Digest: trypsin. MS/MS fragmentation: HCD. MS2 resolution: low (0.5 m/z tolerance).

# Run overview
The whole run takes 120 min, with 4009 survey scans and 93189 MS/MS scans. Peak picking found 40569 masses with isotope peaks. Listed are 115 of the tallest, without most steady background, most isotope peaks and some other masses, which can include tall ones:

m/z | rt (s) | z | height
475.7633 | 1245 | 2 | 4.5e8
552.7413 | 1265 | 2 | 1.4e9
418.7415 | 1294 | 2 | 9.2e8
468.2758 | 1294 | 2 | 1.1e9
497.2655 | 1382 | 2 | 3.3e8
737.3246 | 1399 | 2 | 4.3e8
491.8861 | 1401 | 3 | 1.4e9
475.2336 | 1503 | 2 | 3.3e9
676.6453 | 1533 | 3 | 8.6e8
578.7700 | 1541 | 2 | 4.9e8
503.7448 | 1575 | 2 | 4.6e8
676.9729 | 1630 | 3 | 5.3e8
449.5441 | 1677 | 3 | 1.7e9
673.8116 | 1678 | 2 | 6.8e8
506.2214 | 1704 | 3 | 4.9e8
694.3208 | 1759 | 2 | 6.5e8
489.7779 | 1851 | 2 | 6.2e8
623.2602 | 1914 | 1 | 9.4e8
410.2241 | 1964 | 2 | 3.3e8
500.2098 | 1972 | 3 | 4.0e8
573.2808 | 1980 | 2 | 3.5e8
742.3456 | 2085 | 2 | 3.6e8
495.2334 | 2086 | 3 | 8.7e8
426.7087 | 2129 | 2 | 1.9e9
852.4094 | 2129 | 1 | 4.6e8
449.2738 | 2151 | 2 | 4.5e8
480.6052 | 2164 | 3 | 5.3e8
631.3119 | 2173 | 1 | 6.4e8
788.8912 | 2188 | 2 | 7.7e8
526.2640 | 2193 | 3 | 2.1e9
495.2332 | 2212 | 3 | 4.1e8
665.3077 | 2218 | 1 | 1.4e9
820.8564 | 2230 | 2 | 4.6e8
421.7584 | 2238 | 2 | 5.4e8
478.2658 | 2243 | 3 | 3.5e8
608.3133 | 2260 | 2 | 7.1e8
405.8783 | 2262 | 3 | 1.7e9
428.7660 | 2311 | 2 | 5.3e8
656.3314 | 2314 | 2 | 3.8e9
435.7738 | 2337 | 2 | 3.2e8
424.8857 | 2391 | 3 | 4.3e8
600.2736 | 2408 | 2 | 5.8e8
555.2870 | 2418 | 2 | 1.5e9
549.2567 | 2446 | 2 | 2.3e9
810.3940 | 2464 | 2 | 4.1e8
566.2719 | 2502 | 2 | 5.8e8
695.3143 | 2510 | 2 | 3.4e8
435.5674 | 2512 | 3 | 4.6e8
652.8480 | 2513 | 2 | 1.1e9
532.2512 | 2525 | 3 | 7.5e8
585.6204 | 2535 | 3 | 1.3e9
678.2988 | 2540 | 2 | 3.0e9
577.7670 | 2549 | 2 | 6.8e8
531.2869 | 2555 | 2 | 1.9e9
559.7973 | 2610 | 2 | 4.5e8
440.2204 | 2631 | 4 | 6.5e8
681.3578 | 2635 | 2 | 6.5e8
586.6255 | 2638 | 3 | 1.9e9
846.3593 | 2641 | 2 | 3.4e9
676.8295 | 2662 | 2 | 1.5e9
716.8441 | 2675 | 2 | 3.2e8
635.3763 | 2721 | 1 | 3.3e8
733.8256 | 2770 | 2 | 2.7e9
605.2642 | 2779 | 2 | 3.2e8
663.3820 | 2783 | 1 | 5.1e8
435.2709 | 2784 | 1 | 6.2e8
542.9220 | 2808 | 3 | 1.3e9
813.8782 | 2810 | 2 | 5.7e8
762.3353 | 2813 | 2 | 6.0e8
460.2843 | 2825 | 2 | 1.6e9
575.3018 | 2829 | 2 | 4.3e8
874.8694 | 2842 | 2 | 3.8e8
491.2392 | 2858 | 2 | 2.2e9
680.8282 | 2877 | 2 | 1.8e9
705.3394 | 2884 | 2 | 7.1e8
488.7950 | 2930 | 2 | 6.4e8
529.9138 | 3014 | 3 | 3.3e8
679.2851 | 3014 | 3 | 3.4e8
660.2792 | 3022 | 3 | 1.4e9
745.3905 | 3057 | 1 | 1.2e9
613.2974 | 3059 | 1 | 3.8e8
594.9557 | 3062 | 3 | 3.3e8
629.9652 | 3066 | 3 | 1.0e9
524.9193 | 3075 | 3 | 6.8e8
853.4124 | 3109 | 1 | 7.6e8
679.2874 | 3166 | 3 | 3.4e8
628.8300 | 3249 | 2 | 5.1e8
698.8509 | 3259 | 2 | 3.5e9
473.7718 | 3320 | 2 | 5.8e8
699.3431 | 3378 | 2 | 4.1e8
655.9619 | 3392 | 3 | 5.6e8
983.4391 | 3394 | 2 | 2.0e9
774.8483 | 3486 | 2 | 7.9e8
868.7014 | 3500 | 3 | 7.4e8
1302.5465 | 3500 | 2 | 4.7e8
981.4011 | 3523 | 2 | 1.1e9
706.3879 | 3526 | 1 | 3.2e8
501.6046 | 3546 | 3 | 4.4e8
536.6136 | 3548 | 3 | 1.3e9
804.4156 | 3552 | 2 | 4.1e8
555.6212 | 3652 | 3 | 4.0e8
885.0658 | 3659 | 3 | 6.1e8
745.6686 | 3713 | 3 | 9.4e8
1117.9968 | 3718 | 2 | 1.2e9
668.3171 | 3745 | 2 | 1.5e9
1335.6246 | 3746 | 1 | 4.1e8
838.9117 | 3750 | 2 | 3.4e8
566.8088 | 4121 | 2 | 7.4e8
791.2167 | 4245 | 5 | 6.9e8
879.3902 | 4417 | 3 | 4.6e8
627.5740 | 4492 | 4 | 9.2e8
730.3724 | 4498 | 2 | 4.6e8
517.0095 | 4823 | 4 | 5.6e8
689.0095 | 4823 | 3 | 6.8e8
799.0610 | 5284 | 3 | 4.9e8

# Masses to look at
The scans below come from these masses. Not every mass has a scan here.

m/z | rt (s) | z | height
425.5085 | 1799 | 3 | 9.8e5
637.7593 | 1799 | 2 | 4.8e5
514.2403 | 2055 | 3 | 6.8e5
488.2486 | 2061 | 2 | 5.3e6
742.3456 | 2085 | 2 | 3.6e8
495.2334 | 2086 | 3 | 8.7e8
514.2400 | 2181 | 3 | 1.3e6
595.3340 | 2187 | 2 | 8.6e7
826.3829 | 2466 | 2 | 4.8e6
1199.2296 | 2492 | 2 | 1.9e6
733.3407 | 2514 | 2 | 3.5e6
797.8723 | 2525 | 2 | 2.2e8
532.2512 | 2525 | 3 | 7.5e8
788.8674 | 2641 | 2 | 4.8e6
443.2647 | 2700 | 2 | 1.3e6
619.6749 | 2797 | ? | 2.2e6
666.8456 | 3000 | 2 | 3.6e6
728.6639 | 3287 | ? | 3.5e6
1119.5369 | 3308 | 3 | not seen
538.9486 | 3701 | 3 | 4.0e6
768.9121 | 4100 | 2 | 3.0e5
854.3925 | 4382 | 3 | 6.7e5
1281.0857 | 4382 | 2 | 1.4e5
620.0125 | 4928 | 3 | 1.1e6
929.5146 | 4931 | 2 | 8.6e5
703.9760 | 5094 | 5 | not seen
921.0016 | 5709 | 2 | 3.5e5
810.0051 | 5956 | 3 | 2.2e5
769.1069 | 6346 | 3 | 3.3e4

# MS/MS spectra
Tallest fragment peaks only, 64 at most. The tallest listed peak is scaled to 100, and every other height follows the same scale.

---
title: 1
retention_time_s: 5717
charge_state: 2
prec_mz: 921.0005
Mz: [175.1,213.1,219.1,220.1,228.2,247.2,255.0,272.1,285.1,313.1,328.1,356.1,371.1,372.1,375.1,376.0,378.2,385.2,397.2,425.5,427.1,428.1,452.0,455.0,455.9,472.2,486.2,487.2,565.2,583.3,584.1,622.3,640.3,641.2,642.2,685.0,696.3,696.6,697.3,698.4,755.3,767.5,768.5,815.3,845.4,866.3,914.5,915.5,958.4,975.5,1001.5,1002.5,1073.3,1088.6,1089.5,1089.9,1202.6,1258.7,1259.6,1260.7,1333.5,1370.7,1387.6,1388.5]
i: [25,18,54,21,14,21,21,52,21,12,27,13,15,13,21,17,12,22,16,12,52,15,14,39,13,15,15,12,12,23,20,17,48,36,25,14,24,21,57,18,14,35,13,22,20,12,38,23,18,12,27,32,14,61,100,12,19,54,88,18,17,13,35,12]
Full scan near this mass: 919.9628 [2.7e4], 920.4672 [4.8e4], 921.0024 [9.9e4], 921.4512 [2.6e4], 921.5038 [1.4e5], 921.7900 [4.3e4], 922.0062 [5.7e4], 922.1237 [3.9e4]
Annotated peaks:
- y1 +R, 175.1
- y2 +P, 272.1
- y3 +L, 385.2
- y4 +T, 486.2
- y6 +PI, 696.3
- y7 +A, 767.5
- y8 +F, 914.5
- y9 +S, 1001.5
- y10 +S, 1088.6
- y12 +GL, 1258.7
- b3 +[Gln->pyro-Glu]-QPF, 356.1
- b4 +V, 455.0
- b5 +Q, 583.3
- b6 +G, 640.3
- y2-NH3, 255.0
- b5-H2O, 565.2
- b6-H2O, 622.3
- a3, 328.1
- a4, 427.1
- b4 13C, 455.9
- y7 13C, 768.5
- y8 13C, 915.5
Leading candidate: [Gln->pyro-Glu]-QPFVQGLSSFAPITLPR (very strong, 99%)

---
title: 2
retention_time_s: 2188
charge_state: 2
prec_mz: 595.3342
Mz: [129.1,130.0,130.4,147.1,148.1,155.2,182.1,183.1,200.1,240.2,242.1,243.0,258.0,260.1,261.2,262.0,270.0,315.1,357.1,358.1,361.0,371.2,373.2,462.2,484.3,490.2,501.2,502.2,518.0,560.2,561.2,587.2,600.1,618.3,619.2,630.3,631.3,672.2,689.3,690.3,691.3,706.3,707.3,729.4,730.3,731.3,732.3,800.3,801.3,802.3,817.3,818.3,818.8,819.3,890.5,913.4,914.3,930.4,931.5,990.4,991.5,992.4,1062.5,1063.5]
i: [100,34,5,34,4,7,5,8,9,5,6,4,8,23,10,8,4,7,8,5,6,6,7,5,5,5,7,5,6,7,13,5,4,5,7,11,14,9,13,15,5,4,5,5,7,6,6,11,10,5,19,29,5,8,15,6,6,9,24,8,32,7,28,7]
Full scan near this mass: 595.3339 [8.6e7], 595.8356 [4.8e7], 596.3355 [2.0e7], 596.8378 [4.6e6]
Annotated peaks:
- y1 +K, 147.1
- y2 +L, 260.1
- y3 +I, 373.2
- y4 +Q, 501.2
- y5 +E, 630.3
- y6 +V, 729.4
- y8 +TC[Carbamidomethyl], 990.4
- b2 +KA, 200.1
- b5 +TC[Carbamidomethyl]V, 560.2
- b6 +E, 689.3
- b7 +Q, 817.3
- b8 +I, 930.4
- y1-H2O, 129.1
- y2-H2O, 242.1
- y4-NH3, 484.3
- b2-H2O, 182.1
- b2-NH3, 183.1
- b6-NH3, 672.2
- b7-NH3, 800.3
- b8-NH3, 913.4
Leading candidate: KATC[Carbamidomethyl]VEQILK (very strong, 99%)

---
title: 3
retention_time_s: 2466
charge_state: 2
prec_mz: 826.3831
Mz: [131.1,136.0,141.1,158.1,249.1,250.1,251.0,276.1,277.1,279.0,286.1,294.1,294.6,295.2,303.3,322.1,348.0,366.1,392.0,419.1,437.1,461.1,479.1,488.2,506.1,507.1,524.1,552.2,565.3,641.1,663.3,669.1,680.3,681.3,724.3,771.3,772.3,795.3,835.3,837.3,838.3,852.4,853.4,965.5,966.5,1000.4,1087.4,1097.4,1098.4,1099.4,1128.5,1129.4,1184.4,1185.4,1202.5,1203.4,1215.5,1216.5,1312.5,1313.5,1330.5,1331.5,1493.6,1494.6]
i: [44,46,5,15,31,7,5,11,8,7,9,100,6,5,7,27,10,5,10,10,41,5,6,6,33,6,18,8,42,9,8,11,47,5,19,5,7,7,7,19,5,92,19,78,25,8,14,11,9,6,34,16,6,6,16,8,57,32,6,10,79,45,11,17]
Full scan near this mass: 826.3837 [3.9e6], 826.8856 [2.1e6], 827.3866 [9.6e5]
Annotated peaks: no ion series assigned
Leading candidate: unidentified

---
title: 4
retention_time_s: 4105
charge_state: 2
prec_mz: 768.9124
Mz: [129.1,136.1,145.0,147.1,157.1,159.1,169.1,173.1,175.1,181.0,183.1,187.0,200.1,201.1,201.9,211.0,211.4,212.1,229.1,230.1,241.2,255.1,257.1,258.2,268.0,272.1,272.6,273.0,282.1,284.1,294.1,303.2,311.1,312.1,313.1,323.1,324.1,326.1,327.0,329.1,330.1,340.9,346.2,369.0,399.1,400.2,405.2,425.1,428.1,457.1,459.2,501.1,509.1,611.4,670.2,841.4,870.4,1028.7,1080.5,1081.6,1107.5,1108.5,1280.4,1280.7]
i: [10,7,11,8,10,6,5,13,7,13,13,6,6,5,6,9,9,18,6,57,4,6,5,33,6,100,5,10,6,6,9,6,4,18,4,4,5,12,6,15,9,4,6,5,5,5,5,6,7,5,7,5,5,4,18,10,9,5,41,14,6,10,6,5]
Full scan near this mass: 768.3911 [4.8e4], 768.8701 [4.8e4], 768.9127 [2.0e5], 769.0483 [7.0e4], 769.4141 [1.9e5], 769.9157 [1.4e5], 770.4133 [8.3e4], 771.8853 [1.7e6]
Annotated peaks:
- y1 +R, 175.1
- y2 +P, 272.1
- y5 +PWD, 670.2
- y7 +TV, 870.4
- y9 +PL, 1080.5
- b1 +[Carbamidomethyl]-S, 145.0
- b2 +L, 258.2
- b3 +A, 329.1
- b4 +Q, 457.1
- y1-H2O, 157.1
- y2-NH3, 255.1
- b3-H2O, 311.1
- b3-NH3, 312.1
- a2, 230.1
- W immonium, 159.1
- y9 13C, 1081.6
Leading candidate: [Carbamidomethyl]-SLAQPLTVPWDPR (moderate, 80%); alternatively another sequence or form (very weak, 20%)

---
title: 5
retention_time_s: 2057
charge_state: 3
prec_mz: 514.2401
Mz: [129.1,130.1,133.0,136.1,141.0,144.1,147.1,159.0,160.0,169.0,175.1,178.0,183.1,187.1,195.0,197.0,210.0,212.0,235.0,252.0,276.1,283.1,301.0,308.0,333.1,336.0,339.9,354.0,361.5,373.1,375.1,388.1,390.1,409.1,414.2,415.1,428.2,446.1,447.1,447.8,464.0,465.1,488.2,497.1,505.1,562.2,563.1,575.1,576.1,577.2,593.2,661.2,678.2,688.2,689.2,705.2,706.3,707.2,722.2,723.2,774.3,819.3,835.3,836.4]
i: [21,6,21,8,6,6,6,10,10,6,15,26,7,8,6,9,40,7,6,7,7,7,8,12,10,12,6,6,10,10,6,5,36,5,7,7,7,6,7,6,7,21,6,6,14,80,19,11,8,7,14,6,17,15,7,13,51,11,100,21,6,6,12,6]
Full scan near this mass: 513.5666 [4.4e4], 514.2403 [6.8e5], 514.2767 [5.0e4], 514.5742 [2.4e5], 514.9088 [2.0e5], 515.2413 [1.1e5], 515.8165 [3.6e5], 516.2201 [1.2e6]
Annotated peaks:
- y1 +R, 175.1
- y2 +T, 276.1
- y3 +N, 390.1
- y4 +D, 505.1
- y5 +G, 562.2
- y6 +C[Carbamidomethyl], 722.2
- y6++, 361.5
- y7 +L, 835.3
- b2 +[Carbamidomethyl]-KD, 301.0
- b4 +YE, 593.2
- b5 +L, 706.3
- b6 +L, 819.3
- y3-NH3, 373.1
- y4-NH3, 488.2
- y6-NH3, 705.2
- b2-H2O, 283.1
- b3-H2O, 446.1
- b3-NH3, 447.1
- b4-H2O, 575.1
- b5-H2O, 688.2
- y11++ or a5, 678.2
- Y immonium, 136.1
- y5 13C, 563.1
- b5 13C, 707.2
- y6 13C, 723.2
- y7 13C, 836.4
Leading candidate: [Carbamidomethyl]-KDYELLC[Carbamidomethyl]GDNTR (weak, 45%); alternatively KD[Carbamidomethyl]YELLC[Carbamidomethyl]GDNTR (very weak, 25%); alternatively K[Carbamidomethyl]DYELLC[Carbamidomethyl]GDNTR (very weak, 5%); alternatively another sequence or form (very weak, 25%)
The fragments leave the site open.

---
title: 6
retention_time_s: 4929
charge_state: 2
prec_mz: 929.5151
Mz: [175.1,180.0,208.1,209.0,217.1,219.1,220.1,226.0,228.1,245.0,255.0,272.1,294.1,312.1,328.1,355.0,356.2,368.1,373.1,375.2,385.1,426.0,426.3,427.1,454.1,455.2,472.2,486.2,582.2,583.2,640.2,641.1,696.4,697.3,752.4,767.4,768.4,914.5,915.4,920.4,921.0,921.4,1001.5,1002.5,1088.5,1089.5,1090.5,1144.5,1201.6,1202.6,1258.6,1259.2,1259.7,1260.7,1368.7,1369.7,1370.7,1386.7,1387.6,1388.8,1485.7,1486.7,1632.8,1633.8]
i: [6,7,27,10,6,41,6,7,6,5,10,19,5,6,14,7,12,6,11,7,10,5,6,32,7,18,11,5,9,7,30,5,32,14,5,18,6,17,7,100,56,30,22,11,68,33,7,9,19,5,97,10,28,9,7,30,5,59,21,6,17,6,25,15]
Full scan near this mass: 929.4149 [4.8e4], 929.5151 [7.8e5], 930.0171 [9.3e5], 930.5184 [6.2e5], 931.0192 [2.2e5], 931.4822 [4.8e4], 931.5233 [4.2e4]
Against scan 1, this peptide measures about 17.03 Da heavier. The peaks in common include scan 1's y3, y4, y6, y7, y8, y9, y10 and y12. Shifted by that mass: that scan's b3 to 373.1, b4 to 472.2.
Annotated peaks:
- y1 +R, 175.1
- y2 +P, 272.1
- y3 +L, 385.1
- y4 +T, 486.2
- y6 +PI, 696.4
- y7 +A, 767.4
- y8 +F, 914.5
- y9 +S, 1001.5
- y10 +S, 1088.5
- y11 +L, 1201.6
- y12 +G, 1258.6
- y13 +Q, 1386.7
- y14 +V, 1485.7
- y15 +F, 1632.8
- b2 +QP, 226.0
- b3 +F, 373.1
- b4 +V, 472.2
- y3-NH3, 368.1
- y13-H2O, 1368.7
- y13-NH3, 1369.7
- b2-H2O, 208.1
- b3-H2O, 355.0
- b3-NH3, 356.2
- b4-H2O, 454.1
- b4-NH3, 455.2
- b5-H2O, 582.2
- b6-NH3, 640.2
- b7-H2O, 752.4
- b11-H2O, 1144.5
- p-H2O++, 920.4
- b6-NH3 13C, 641.1
- y6 13C, 697.3
- y7 13C, 768.4
- y8 13C, 915.4
- y9 13C, 1002.5
- y10 13C, 1089.5
- y11 13C, 1202.6
- y13-NH3 13C, 1370.7
- y13 13C, 1387.6
- y14 13C, 1486.7
- y15 13C, 1633.8
Leading candidate: QPFVQGLSSFAPITLPR (very strong, 99%)

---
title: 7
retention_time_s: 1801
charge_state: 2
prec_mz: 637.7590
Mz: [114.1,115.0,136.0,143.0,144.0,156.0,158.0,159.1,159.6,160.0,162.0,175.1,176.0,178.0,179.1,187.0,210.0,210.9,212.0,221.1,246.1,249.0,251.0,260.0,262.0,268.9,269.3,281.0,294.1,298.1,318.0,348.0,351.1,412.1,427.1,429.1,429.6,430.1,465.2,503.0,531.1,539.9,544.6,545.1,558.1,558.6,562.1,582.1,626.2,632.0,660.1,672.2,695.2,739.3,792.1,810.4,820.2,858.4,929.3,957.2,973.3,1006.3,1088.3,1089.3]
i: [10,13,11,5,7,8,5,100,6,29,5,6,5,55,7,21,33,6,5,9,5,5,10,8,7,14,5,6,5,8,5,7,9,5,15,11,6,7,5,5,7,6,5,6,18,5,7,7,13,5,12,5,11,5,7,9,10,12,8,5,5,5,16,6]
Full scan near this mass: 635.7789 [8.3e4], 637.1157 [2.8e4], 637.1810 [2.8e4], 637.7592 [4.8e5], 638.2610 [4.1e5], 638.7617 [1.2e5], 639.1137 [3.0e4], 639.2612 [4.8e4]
Annotated peaks:
- y2 +HL, 268.9
- y3 +C[Carbamidomethyl], 429.1
- y4 +E, 558.1
- y5 +H, 695.2
- y6 +Y, 858.4
- y6++, 429.6
- y7 +D, 973.3
- y8 +D, 1088.3
- b2 +SV, 187.0
- b8, 1006.3
- y1-H2O, 114.1
- y1-NH3, 115.0
- y2-H2O, 251.0
- b5-H2O, 562.1
- a2, 159.1
- Y immonium, 136.0
- y8 13C, 1089.3
Leading candidate: SVDDYHEC[Carbamidomethyl]HL (very strong, 99%)

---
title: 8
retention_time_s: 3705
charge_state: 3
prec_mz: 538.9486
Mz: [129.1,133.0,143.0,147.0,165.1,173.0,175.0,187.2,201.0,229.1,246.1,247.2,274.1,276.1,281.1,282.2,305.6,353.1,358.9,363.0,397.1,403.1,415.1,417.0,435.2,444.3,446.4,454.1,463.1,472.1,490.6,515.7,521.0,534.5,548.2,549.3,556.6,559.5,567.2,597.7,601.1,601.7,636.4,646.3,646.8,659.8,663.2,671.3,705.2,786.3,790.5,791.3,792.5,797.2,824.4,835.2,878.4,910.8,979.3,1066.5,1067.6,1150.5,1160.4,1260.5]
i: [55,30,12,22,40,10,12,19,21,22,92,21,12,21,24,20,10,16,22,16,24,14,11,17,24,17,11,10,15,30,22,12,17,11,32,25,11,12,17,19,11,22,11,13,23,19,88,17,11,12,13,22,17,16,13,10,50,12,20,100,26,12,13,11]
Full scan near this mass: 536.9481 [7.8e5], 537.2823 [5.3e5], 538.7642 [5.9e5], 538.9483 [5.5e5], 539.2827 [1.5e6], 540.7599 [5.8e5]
Annotated peaks:
- y1 +R, 175.0
- y3 +LF, 435.2
- y4 +L, 548.2
- y5 +D, 663.2
- y6 +K, 791.3
- y7 +S, 878.4
- y8 +T, 979.3
- y8++, 490.6
- y9 +S, 1066.5
- y10++ +Q, 597.7
- y11++ +F, 671.3
- b2 +C[Carbamidomethyl]L, 274.1
- b7, 824.4
- b9++ +KD, 534.5
- y5-NH3, 646.3
- b3-H2O, 403.1
- a1, 133.0
- a2, 246.1
- y9 13C, 1067.6
Leading candidate: C[Carbamidomethyl]LFQSTSKDLLFR (very strong, 99%)

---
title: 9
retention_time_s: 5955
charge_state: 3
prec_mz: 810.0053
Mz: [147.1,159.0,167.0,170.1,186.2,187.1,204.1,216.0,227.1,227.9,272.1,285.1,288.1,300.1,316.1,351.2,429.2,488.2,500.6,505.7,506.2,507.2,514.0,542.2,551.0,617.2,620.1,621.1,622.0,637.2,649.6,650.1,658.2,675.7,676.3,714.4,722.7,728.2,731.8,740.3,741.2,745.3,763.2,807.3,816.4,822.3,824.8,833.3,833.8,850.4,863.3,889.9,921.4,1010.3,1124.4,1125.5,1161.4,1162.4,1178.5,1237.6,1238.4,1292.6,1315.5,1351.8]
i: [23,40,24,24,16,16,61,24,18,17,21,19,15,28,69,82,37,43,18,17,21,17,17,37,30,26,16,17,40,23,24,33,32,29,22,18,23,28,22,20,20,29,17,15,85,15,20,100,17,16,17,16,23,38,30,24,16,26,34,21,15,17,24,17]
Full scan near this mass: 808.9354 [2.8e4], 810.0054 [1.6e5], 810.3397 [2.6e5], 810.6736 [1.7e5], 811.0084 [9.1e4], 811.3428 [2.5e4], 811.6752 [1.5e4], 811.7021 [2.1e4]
Annotated peaks: no ion series assigned
Leading candidate: no confident match

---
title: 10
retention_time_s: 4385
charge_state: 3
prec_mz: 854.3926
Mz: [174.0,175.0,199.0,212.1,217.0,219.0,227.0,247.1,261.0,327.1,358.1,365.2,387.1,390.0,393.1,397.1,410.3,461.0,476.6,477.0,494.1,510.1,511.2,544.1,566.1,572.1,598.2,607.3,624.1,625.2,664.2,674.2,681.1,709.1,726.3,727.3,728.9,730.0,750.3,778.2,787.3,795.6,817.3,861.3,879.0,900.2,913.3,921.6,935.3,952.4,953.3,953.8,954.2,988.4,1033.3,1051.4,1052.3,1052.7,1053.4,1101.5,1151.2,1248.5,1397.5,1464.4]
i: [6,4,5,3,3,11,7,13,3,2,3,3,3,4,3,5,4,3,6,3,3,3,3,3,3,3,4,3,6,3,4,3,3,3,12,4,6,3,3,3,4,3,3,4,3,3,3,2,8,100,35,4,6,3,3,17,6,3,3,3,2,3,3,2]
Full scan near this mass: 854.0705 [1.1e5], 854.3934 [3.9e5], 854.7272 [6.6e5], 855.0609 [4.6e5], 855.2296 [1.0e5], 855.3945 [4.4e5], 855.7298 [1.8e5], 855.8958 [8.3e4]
Annotated peaks:
- y4, 566.1
- y5 +C[Carbamidomethyl], 726.3
- y7 +PE, 952.4
- y8 +V, 1051.4
- b2 +VF, 247.1
- b3 +Y, 410.3
- b12, 1397.5
- y7-NH3, 935.3
- a2, 219.0
- y7 13C, 953.3
- y8 13C, 1052.3
Leading candidate: VFYPELGNIGC[Carbamidomethyl]M[Oxidation]IVPEC[Carbamidomethyl]NNYR (very strong, 98%)

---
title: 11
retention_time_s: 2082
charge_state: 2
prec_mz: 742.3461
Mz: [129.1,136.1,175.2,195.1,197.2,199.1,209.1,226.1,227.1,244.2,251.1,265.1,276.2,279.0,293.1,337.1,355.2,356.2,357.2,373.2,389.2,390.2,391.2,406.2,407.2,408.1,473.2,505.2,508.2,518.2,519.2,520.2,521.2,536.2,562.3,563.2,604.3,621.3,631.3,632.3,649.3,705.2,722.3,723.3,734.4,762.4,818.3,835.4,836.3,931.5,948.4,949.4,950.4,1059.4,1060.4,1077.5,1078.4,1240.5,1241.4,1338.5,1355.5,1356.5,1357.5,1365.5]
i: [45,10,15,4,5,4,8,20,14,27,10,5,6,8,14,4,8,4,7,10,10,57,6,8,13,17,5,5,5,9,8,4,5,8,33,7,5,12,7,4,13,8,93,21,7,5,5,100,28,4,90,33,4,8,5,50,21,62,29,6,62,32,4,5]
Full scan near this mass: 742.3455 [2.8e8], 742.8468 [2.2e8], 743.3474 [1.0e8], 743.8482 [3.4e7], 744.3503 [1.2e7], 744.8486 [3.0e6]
Annotated peaks:
- y1 +R, 175.2
- y2 +T, 276.2
- y3 +N, 390.2
- y4 +D, 505.2
- y5 +G, 562.3
- y6 +C[Carbamidomethyl], 722.3
- y7 +L, 835.4
- y8 +L, 948.4
- y9 +E, 1077.5
- y10 +Y, 1240.5
- y11 +D, 1355.5
- b2 +KD, 244.2
- b3 +Y, 407.2
- b4 +E, 536.2
- b5 +L, 649.3
- b6 +L, 762.4
- y3-NH3, 373.2
- y6-NH3, 705.2
- y7-NH3, 818.3
- y8-NH3, 931.5
- y9-H2O, 1059.4
- y11-NH3, 1338.5
- b2-H2O, 226.1
- b3-H2O, 389.2
- b4-H2O, 518.2
- b5-H2O, 631.3
- a4, 508.2
- a5, 621.3
- a6, 734.4
- Y immonium, 136.1
- y3 13C, 391.2
- y5 13C, 563.2
- y6 13C, 723.3
- y7 13C, 836.3
- y8 13C, 949.4
- y9 13C, 1078.4
- y10 13C, 1241.4
- y11 13C, 1356.5
Leading candidate: KDYELLC[Carbamidomethyl]GDNTR (very strong, 99%)

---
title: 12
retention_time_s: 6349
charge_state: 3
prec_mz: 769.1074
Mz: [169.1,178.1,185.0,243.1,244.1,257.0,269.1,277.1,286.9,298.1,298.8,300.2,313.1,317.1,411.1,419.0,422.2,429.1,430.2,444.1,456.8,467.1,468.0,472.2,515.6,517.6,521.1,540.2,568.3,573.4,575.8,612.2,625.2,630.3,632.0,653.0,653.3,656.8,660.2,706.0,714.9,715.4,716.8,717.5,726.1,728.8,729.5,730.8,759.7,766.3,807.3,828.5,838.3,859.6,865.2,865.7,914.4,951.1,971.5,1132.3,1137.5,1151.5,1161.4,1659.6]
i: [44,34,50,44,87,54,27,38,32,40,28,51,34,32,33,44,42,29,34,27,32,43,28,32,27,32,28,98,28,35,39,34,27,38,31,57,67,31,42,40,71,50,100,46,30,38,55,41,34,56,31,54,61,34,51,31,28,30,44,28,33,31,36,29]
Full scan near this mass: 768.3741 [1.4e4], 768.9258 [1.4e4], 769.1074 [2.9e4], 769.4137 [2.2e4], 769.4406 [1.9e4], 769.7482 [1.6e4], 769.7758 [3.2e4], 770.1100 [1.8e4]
Annotated peaks:
- y2 +PK, 244.1
- y4 +SL, 444.1
- y5 +E, 573.4
- y7 +AA, 715.4
- y8 +L, 828.5
- b2 +PA, 169.1
- b3 +E, 298.1
- b4 +L, 411.1
- b5 +E, 540.2
- b6 +L, 653.3
- b7 +I, 766.3
- a6, 625.2
Leading candidate: PAELELIVPSPAFILAAESLPK (very strong, 99%)

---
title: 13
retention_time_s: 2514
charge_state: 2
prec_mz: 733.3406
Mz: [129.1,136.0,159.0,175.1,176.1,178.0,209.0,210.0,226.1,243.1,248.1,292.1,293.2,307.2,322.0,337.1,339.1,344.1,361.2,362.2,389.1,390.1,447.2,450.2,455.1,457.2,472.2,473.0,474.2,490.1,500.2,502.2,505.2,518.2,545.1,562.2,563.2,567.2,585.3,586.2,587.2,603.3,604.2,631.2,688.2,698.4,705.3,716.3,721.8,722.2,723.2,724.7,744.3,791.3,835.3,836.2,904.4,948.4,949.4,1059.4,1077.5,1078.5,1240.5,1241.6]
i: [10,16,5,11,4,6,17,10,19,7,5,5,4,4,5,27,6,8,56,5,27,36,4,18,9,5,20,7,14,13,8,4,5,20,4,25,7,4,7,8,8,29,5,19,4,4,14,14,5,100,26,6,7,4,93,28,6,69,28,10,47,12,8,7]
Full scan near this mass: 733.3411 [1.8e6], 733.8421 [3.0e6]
Relative to scan 11, the neutral mass is about 18.01 Da lighter. Recurring here: that scan's y3, y4, y5, y6, y7, y8, y9 and y10. Moved by the same mass: scan 11's b2 to 226.1, b3 to 389.1, b4 to 518.2, b5 to 631.2, b6 to 744.3.
Annotated peaks:
- y1 +R, 175.1
- y3 +NT, 390.1
- y4 +D, 505.2
- y5 +G, 562.2
- y6 +C[Carbamidomethyl], 722.2
- y7 +L, 835.3
- y8 +L, 948.4
- y9 +E, 1077.5
- y10 +Y, 1240.5
- b2 +KD[Dehydrated], 226.1
- b3 +Y, 389.1
- b4 +E, 518.2
- b5 +L, 631.2
- b6 +L, 744.3
- b7 +C[Carbamidomethyl], 904.4
- y5-NH3, 545.1
- y6-NH3, 705.3
- b2-NH3, 209.0
- b4-H2O, 500.2
- a3, 361.2
- a4, 490.1
- a5, 603.3
- a6, 716.3
- b9-NH3 or y9-H2O, 1059.4
- Y immonium, 136.0
- y5 13C, 563.2
- y6 13C, 723.2
- y7 13C, 836.2
- y8 13C, 949.4
- y9 13C, 1078.5
- y10 13C, 1241.6
Leading candidate: KD[Dehydrated]YELLC[Carbamidomethyl]GDNTR (moderate, 80%); alternatively another sequence or form (very weak, 20%)

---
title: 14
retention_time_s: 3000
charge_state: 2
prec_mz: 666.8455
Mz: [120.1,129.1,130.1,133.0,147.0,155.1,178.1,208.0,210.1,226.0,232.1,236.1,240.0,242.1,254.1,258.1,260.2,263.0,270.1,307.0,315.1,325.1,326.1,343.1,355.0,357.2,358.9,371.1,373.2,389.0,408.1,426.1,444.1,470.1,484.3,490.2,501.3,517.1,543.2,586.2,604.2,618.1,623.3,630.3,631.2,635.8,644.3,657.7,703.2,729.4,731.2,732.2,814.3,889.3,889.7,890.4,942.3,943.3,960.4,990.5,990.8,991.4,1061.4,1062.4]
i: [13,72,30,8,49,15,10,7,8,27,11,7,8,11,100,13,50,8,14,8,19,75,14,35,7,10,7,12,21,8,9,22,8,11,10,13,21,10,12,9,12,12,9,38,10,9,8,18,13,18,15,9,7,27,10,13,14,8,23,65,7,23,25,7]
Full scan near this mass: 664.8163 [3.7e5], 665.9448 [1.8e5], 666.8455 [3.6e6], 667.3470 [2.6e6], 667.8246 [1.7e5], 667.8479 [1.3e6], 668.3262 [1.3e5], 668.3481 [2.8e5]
Annotated peaks:
- y1 +K, 147.0
- y2 +L, 260.2
- y4 +EK, 517.1
- y5 +I, 630.3
- y6 +V, 729.4
- y7 +C[Carbamidomethyl], 889.3
- b4, 444.1
- b5 +C[Carbamidomethyl], 604.2
- b6 +V, 703.2
- y1-H2O, 129.1
- b4-H2O, 426.1
- b5-H2O, 586.2
- a3, 358.9
- p-H2O++, 657.7
- y5 13C, 631.2
Leading candidate: EEQGC[Carbamidomethyl]VIEKLK (very strong, 98%)

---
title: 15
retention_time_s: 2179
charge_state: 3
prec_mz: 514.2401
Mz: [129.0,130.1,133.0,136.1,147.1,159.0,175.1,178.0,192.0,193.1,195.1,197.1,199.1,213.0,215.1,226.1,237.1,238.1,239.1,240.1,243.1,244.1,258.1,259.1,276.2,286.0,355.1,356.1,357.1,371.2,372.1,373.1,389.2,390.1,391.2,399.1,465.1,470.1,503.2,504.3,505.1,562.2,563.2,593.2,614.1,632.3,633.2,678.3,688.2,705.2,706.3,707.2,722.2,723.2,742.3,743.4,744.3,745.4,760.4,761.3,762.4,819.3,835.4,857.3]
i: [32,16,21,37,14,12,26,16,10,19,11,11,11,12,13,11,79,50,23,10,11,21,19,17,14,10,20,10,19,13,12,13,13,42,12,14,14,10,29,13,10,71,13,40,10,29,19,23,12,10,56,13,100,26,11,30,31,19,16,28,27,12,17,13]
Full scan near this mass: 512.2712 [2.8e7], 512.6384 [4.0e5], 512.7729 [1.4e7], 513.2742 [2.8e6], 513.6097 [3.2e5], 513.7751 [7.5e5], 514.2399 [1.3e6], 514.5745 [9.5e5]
Relative to scan 11, the neutral mass is about 57.02 Da heavier. Recurring here: that scan's b2, y1, y2, y3, y5, y6 and y7. Shifted by that mass: that scan's b4 to 593.2, b5 to 706.3, b6 to 819.3.
Annotated peaks:
- y1 +R, 175.1
- y2 +T, 276.2
- y3 +N, 390.1
- y5 +GD, 562.2
- y6 +C[Carbamidomethyl], 722.2
- y7 +L, 835.4
- b2 +KD, 244.1
- b4 +YE[Carbamidomethyl], 593.2
- b5 +L, 706.3
- b6 +L, 819.3
- y2-H2O, 258.1
- y3-NH3, 373.1
- b2-H2O, 226.1
- a5, 678.3
- Y immonium, 136.1
- y3 13C, 391.2
- y5 13C, 563.2
- b5 13C, 707.2
- y6 13C, 723.2
Leading candidate: KDYE[Carbamidomethyl]LLC[Carbamidomethyl]GDNTR (moderate, 75%); alternatively another sequence or form (very weak, 25%)

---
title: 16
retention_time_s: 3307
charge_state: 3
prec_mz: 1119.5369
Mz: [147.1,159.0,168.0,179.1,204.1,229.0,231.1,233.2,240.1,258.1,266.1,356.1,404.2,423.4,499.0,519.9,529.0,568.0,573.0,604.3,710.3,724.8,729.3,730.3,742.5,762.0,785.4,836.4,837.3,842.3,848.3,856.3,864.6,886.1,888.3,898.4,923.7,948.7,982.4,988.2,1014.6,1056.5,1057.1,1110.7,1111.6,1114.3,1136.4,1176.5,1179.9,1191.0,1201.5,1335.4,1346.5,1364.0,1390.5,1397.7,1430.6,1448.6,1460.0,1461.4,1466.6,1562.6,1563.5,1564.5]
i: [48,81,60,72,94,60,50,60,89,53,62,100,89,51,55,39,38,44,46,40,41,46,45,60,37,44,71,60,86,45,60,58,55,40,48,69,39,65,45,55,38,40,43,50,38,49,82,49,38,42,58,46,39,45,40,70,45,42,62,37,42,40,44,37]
Annotated peaks:
- y1 +K, 147.1
- y3 +WA, 404.2
- y5 +EA, 604.3
- y13, 1461.4
- y14 +T, 1562.6
- y18++, 1014.6
- b3 +C[Pyro-carbamidomethyl]LV, 356.1
- b7, 785.4
- b13, 1466.6
- b15++ +QT, 848.3
- b16++ +V, 898.4
- b17++ +T, 948.7
- b23+++, 842.3
- a2, 229.0
- b11 or y21++, 1201.5
- W immonium, 159.0
- y14 13C, 1563.5
Leading candidate: C[Pyro-carbamidomethyl]LVEKGDVAFVKHQTVTQNTNGNNDEAWAK (weak, 40%); alternatively another sequence or form (weak, 60%)

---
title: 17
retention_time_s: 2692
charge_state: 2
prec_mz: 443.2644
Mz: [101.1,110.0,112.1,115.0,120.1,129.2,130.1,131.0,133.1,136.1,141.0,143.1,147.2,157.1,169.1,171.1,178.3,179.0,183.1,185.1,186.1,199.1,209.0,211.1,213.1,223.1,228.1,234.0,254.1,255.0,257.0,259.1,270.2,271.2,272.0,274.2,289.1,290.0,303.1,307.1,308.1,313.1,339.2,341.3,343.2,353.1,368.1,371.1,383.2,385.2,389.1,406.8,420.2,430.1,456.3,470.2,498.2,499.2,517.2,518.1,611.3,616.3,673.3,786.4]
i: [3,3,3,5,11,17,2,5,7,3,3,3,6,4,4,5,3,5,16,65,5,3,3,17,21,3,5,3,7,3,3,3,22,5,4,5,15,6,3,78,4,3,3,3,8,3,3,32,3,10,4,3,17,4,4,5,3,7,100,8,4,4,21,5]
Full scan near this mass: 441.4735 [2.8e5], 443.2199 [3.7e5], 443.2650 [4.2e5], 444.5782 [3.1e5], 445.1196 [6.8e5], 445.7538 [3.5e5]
Annotated peaks:
- y1 +K, 147.2
- y2 +C[Carbamidomethyl], 307.1
- y3 +L, 420.2
- y4 +P, 517.2
- y5 +V, 616.3
- y6 +G, 673.3
- y7 +L, 786.4
- b2 +VL, 213.1
- b3 +G, 270.2
- y1-H2O, 129.2
- y2-H2O, 289.1
- a2, 185.1
- y4 13C, 518.1
Leading candidate: VLGVPLC[Carbamidomethyl]K (very strong, 99%)

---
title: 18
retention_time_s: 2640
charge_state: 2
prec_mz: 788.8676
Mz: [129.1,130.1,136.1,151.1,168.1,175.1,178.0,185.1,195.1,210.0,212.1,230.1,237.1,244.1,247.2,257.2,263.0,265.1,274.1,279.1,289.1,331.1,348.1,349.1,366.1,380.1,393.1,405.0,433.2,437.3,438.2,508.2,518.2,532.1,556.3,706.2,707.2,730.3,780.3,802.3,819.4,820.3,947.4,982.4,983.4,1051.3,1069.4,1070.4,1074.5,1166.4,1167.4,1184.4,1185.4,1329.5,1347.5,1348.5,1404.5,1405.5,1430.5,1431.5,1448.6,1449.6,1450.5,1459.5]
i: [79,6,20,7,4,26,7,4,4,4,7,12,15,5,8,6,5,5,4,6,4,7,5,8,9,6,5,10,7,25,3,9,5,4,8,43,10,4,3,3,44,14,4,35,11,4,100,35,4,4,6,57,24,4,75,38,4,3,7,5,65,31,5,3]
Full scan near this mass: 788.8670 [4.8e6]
Annotated peaks:
- y1 +R, 175.1
- y2 +V, 274.1
- y3 +Y, 437.3
- y6 +GD[Dehydrated]D, 706.2
- y7 +L, 819.4
- y8 +Y, 982.4
- y9 +S, 1069.4
- y10 +D, 1184.4
- y11 +Y, 1347.5
- y12 +T, 1448.6
- b2 +KT, 230.1
- b3 +Y, 393.1
- b4 +D, 508.2
- y2-NH3, 257.2
- y7-NH3, 802.3
- y9-H2O, 1051.3
- y10-H2O, 1166.4
- y10-NH3, 1167.4
- y11-H2O, 1329.5
- y12-H2O, 1430.5
- b2-H2O, 212.1
- a6, 730.3
- Y immonium, 136.1
- y3 13C, 438.2
- y6 13C, 707.2
- y7 13C, 820.3
- y8 13C, 983.4
- y9 13C, 1070.4
- y10 13C, 1185.4
- y11 13C, 1348.5
- y12 13C, 1449.6
Leading candidate: KTYDSYLGD[Dehydrated]DYVR (weak, 45%); alternatively KTYDSYLGDD[Dehydrated]YVR (weak, 45%)
The fragments leave the site open.

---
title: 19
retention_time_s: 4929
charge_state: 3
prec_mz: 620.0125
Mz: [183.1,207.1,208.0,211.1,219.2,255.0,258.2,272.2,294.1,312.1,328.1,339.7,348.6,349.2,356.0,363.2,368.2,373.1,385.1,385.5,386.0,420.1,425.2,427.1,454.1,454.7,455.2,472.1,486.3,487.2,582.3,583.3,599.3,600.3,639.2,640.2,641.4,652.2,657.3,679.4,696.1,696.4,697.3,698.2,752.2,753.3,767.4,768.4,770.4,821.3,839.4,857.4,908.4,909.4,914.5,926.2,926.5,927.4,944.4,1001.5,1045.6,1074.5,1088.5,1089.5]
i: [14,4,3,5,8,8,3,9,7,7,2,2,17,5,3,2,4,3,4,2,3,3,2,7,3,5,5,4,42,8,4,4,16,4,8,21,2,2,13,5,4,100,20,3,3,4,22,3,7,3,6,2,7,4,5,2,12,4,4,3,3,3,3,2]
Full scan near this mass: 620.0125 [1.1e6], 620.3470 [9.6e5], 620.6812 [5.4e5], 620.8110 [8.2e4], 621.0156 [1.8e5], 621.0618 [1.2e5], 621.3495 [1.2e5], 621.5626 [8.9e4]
The same neutral mass as scan 6, at another charge and at about the same time. The peaks in common include that scan's b3, y2, y4, y6, y7, y8, y9 and y10.
Annotated peaks:
- y2 +PR, 272.2
- y4 +TL, 486.3
- y5 +I, 599.3
- y6 +P, 696.4
- y6++, 348.6
- y7 +A, 767.4
- y8 +F, 914.5
- y9 +S, 1001.5
- y10 +S, 1088.5
- b3 +QPF, 373.1
- b6 +VQG, 657.3
- b7 +L, 770.4
- b8 +S, 857.4
- b9 +S, 944.4
- y3-NH3, 368.2
- y6-NH3, 679.4
- b4-NH3, 455.2
- b6-H2O, 639.2
- b6-NH3, 640.2
- b8-H2O, 839.4
- b9-H2O, 926.5
- y4 13C, 487.2
- b6-NH3 13C, 641.4
- y6 13C, 697.3
- y7 13C, 768.4
- y10 13C, 1089.5
Leading candidate: QPFVQGLSSFAPITLPR (very strong, 99%)

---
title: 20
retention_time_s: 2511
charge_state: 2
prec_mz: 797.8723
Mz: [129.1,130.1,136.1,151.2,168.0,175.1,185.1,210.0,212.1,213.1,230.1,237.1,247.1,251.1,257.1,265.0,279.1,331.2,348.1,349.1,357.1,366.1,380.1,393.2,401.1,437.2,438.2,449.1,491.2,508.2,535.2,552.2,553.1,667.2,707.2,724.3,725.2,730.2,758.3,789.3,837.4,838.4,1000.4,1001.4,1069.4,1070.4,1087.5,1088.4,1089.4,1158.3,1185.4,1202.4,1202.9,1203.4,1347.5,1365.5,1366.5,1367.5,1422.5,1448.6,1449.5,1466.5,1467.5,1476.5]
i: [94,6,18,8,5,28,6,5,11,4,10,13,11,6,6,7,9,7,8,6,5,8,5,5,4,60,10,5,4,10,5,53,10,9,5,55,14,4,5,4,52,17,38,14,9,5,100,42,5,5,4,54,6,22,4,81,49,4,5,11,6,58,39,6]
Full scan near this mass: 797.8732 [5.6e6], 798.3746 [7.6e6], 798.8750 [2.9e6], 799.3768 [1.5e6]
Annotated peaks:
- y1 +R, 175.1
- y3 +YV, 437.2
- y4 +D, 552.2
- y5 +D, 667.2
- y6 +G, 724.3
- y7 +L, 837.4
- y8 +Y, 1000.4
- y9 +S, 1087.5
- y10 +D, 1202.4
- y11 +Y, 1365.5
- y12 +T, 1466.5
- b2 +KT, 230.1
- b3 +Y, 393.2
- b4 +D, 508.2
- b6 +SY, 758.3
- y2-NH3, 257.1
- y6-NH3, 707.2
- y9-H2O, 1069.4
- y10-NH3, 1185.4
- y11-H2O, 1347.5
- y12-H2O, 1448.6
- b2-H2O, 212.1
- b4-NH3, 491.2
- a6, 730.2
- Y immonium, 136.1
- y3 13C, 438.2
- y4 13C, 553.1
- y6 13C, 725.2
- y7 13C, 838.4
- y8 13C, 1001.4
- y9 13C, 1088.4
- y11 13C, 1366.5
- y12 13C, 1467.5
Leading candidate: KTYDSYLGDDYVR (very strong, 99%)

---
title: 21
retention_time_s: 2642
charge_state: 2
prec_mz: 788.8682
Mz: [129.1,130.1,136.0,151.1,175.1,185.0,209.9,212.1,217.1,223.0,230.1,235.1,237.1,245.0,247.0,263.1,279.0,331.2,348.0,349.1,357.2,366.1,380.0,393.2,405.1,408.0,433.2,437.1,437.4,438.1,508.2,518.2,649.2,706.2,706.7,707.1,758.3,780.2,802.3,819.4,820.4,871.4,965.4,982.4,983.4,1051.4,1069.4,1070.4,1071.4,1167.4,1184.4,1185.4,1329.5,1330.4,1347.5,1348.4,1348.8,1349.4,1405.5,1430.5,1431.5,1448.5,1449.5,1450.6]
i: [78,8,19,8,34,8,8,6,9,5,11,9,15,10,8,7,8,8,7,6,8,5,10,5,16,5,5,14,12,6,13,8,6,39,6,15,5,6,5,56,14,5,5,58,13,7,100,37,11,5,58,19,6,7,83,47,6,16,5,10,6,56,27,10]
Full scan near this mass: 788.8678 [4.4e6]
Annotated peaks:
- y1 +R, 175.1
- y3 +YV, 437.1
- y5 +D[Dehydrated]D, 649.2
- y6 +G, 706.2
- y7 +L, 819.4
- y8 +Y, 982.4
- y9 +S, 1069.4
- y10 +D, 1184.4
- y11 +Y, 1347.5
- y12 +T, 1448.5
- b2 +KT, 230.1
- b3 +Y, 393.2
- b4 +D, 508.2
- b6 +SY, 758.3
- b7 +L, 871.4
- y7-NH3, 802.3
- y8-NH3, 965.4
- y9-H2O, 1051.4
- y10-NH3, 1167.4
- y11-H2O, 1329.5
- y11-NH3, 1330.4
- y12-H2O, 1430.5
- b2-H2O, 212.1
- Y immonium, 136.0
- y7 13C, 820.4
- y8 13C, 983.4
- y9 13C, 1070.4
- y10 13C, 1185.4
- y11 13C, 1348.4
- y12 13C, 1449.5
Leading candidate: KTYDSYLGD[Dehydrated]DYVR (weak, 45%); alternatively KTYDSYLGDD[Dehydrated]YVR (weak, 45%)
The fragments leave the site open.

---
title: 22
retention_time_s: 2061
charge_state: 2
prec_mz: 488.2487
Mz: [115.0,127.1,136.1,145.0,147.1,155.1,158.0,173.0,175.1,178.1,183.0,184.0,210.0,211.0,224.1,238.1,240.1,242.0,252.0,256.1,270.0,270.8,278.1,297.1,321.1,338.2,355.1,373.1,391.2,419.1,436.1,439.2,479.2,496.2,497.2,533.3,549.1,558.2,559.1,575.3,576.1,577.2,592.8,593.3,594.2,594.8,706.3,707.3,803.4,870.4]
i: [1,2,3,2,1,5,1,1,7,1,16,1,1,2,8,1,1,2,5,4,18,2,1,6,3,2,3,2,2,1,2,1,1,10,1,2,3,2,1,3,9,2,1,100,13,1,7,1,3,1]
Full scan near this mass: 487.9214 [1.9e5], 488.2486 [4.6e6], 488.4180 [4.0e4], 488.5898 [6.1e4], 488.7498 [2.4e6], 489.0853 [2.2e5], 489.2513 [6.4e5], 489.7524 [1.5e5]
Annotated peaks:
- y1 +R, 175.1
- y4 +GTY, 496.2
- y5 +P, 593.3
- y5++, 297.1
- y6 +L, 706.3
- y7 +P, 803.4
- b3 +DGP, 270.0
- y2-NH3, 321.1
- y5-H2O, 575.3
- y5-NH3, 576.1
- b2-H2O, 155.1
- b3-H2O, 252.0
- a2, 145.0
- a4, 355.1
- Y immonium, 136.1
- y4 13C, 497.2
- y5-NH3 13C, 577.2
- y5 13C, 594.2
- y6 13C, 707.3
Leading candidate: DGPLPGTYR (very strong, 99%)

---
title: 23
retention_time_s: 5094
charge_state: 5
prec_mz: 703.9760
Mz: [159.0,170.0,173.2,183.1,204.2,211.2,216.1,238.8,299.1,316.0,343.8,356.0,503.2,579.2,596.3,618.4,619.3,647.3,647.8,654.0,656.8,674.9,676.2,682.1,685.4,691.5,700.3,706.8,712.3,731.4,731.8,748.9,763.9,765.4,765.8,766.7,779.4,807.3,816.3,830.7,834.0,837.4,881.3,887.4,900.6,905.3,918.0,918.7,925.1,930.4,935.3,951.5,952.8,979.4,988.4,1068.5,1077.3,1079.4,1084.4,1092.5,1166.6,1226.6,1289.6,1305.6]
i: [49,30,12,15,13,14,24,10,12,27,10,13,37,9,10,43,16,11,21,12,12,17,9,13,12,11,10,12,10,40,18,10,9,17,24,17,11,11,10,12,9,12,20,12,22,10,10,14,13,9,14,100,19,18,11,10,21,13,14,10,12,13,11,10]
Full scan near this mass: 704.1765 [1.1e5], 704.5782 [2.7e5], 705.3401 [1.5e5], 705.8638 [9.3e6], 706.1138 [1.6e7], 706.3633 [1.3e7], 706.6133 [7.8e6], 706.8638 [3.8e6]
Annotated peaks:
- y4, 503.2
- y5 +D, 618.4
- y6 +I, 731.4
- y8 +GY, 951.5
- y9 +Q, 1079.4
- y10 +F, 1226.6
- b2 +WE, 316.0
- b14++, 834.0
- W immonium, 159.0
- y5 13C, 619.3
Leading candidate: WELLQQMNVGTRPINLE[Carbamidomethyl]PIFQGYIDSLKR (very weak, 20%); alternatively WELLQQM[Carbamidomethyl]NVGTRPINLEPIFQGYIDSLKR (very weak, 20%); alternatively another sequence or form (weak, 60%)
The fragments leave the site open.

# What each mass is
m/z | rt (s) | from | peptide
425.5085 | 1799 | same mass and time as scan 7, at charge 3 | SVDDYHEC[Carbamidomethyl]HL
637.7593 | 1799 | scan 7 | SVDDYHEC[Carbamidomethyl]HL
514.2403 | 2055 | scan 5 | [Carbamidomethyl]-KDYELLC[Carbamidomethyl]GDNTR (only a guess)
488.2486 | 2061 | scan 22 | DGPLPGTYR
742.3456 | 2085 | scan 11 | KDYELLC[Carbamidomethyl]GDNTR
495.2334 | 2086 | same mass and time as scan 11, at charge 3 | KDYELLC[Carbamidomethyl]GDNTR
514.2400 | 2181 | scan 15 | KDYE[Carbamidomethyl]LLC[Carbamidomethyl]GDNTR (uncertain)
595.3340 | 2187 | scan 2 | KATC[Carbamidomethyl]VEQILK
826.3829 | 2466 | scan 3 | unlabelled
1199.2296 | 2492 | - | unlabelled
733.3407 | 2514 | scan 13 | KD[Dehydrated]YELLC[Carbamidomethyl]GDNTR (uncertain)
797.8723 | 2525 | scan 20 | KTYDSYLGDDYVR
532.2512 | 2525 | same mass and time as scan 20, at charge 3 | KTYDSYLGDDYVR
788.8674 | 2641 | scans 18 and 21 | KTYDSYLGD[Dehydrated]DYVR (site uncertain)
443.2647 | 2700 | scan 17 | VLGVPLC[Carbamidomethyl]K
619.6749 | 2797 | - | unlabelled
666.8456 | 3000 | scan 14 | EEQGC[Carbamidomethyl]VIEKLK
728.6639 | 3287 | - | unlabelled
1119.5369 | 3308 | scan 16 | C[Pyro-carbamidomethyl]LVEKGDVAFVKHQTVTQNTNGNNDEAWAK (only a guess)
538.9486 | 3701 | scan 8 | C[Carbamidomethyl]LFQSTSKDLLFR
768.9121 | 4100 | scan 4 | [Carbamidomethyl]-SLAQPLTVPWDPR (uncertain)
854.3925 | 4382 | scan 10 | VFYPELGNIGC[Carbamidomethyl]M[Oxidation]IVPEC[Carbamidomethyl]NNYR
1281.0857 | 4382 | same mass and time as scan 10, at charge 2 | VFYPELGNIGC[Carbamidomethyl]M[Oxidation]IVPEC[Carbamidomethyl]NNYR
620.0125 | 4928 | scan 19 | QPFVQGLSSFAPITLPR
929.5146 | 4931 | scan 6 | QPFVQGLSSFAPITLPR
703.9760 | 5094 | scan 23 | WELLQQMNVGTRPINLE[Carbamidomethyl]PIFQGYIDSLKR (only a guess)
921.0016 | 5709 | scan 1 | [Gln->pyro-Glu]-QPFVQGLSSFAPITLPR
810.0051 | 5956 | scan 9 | unlabelled
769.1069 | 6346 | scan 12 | PAELELIVPSPAFILAAESLPK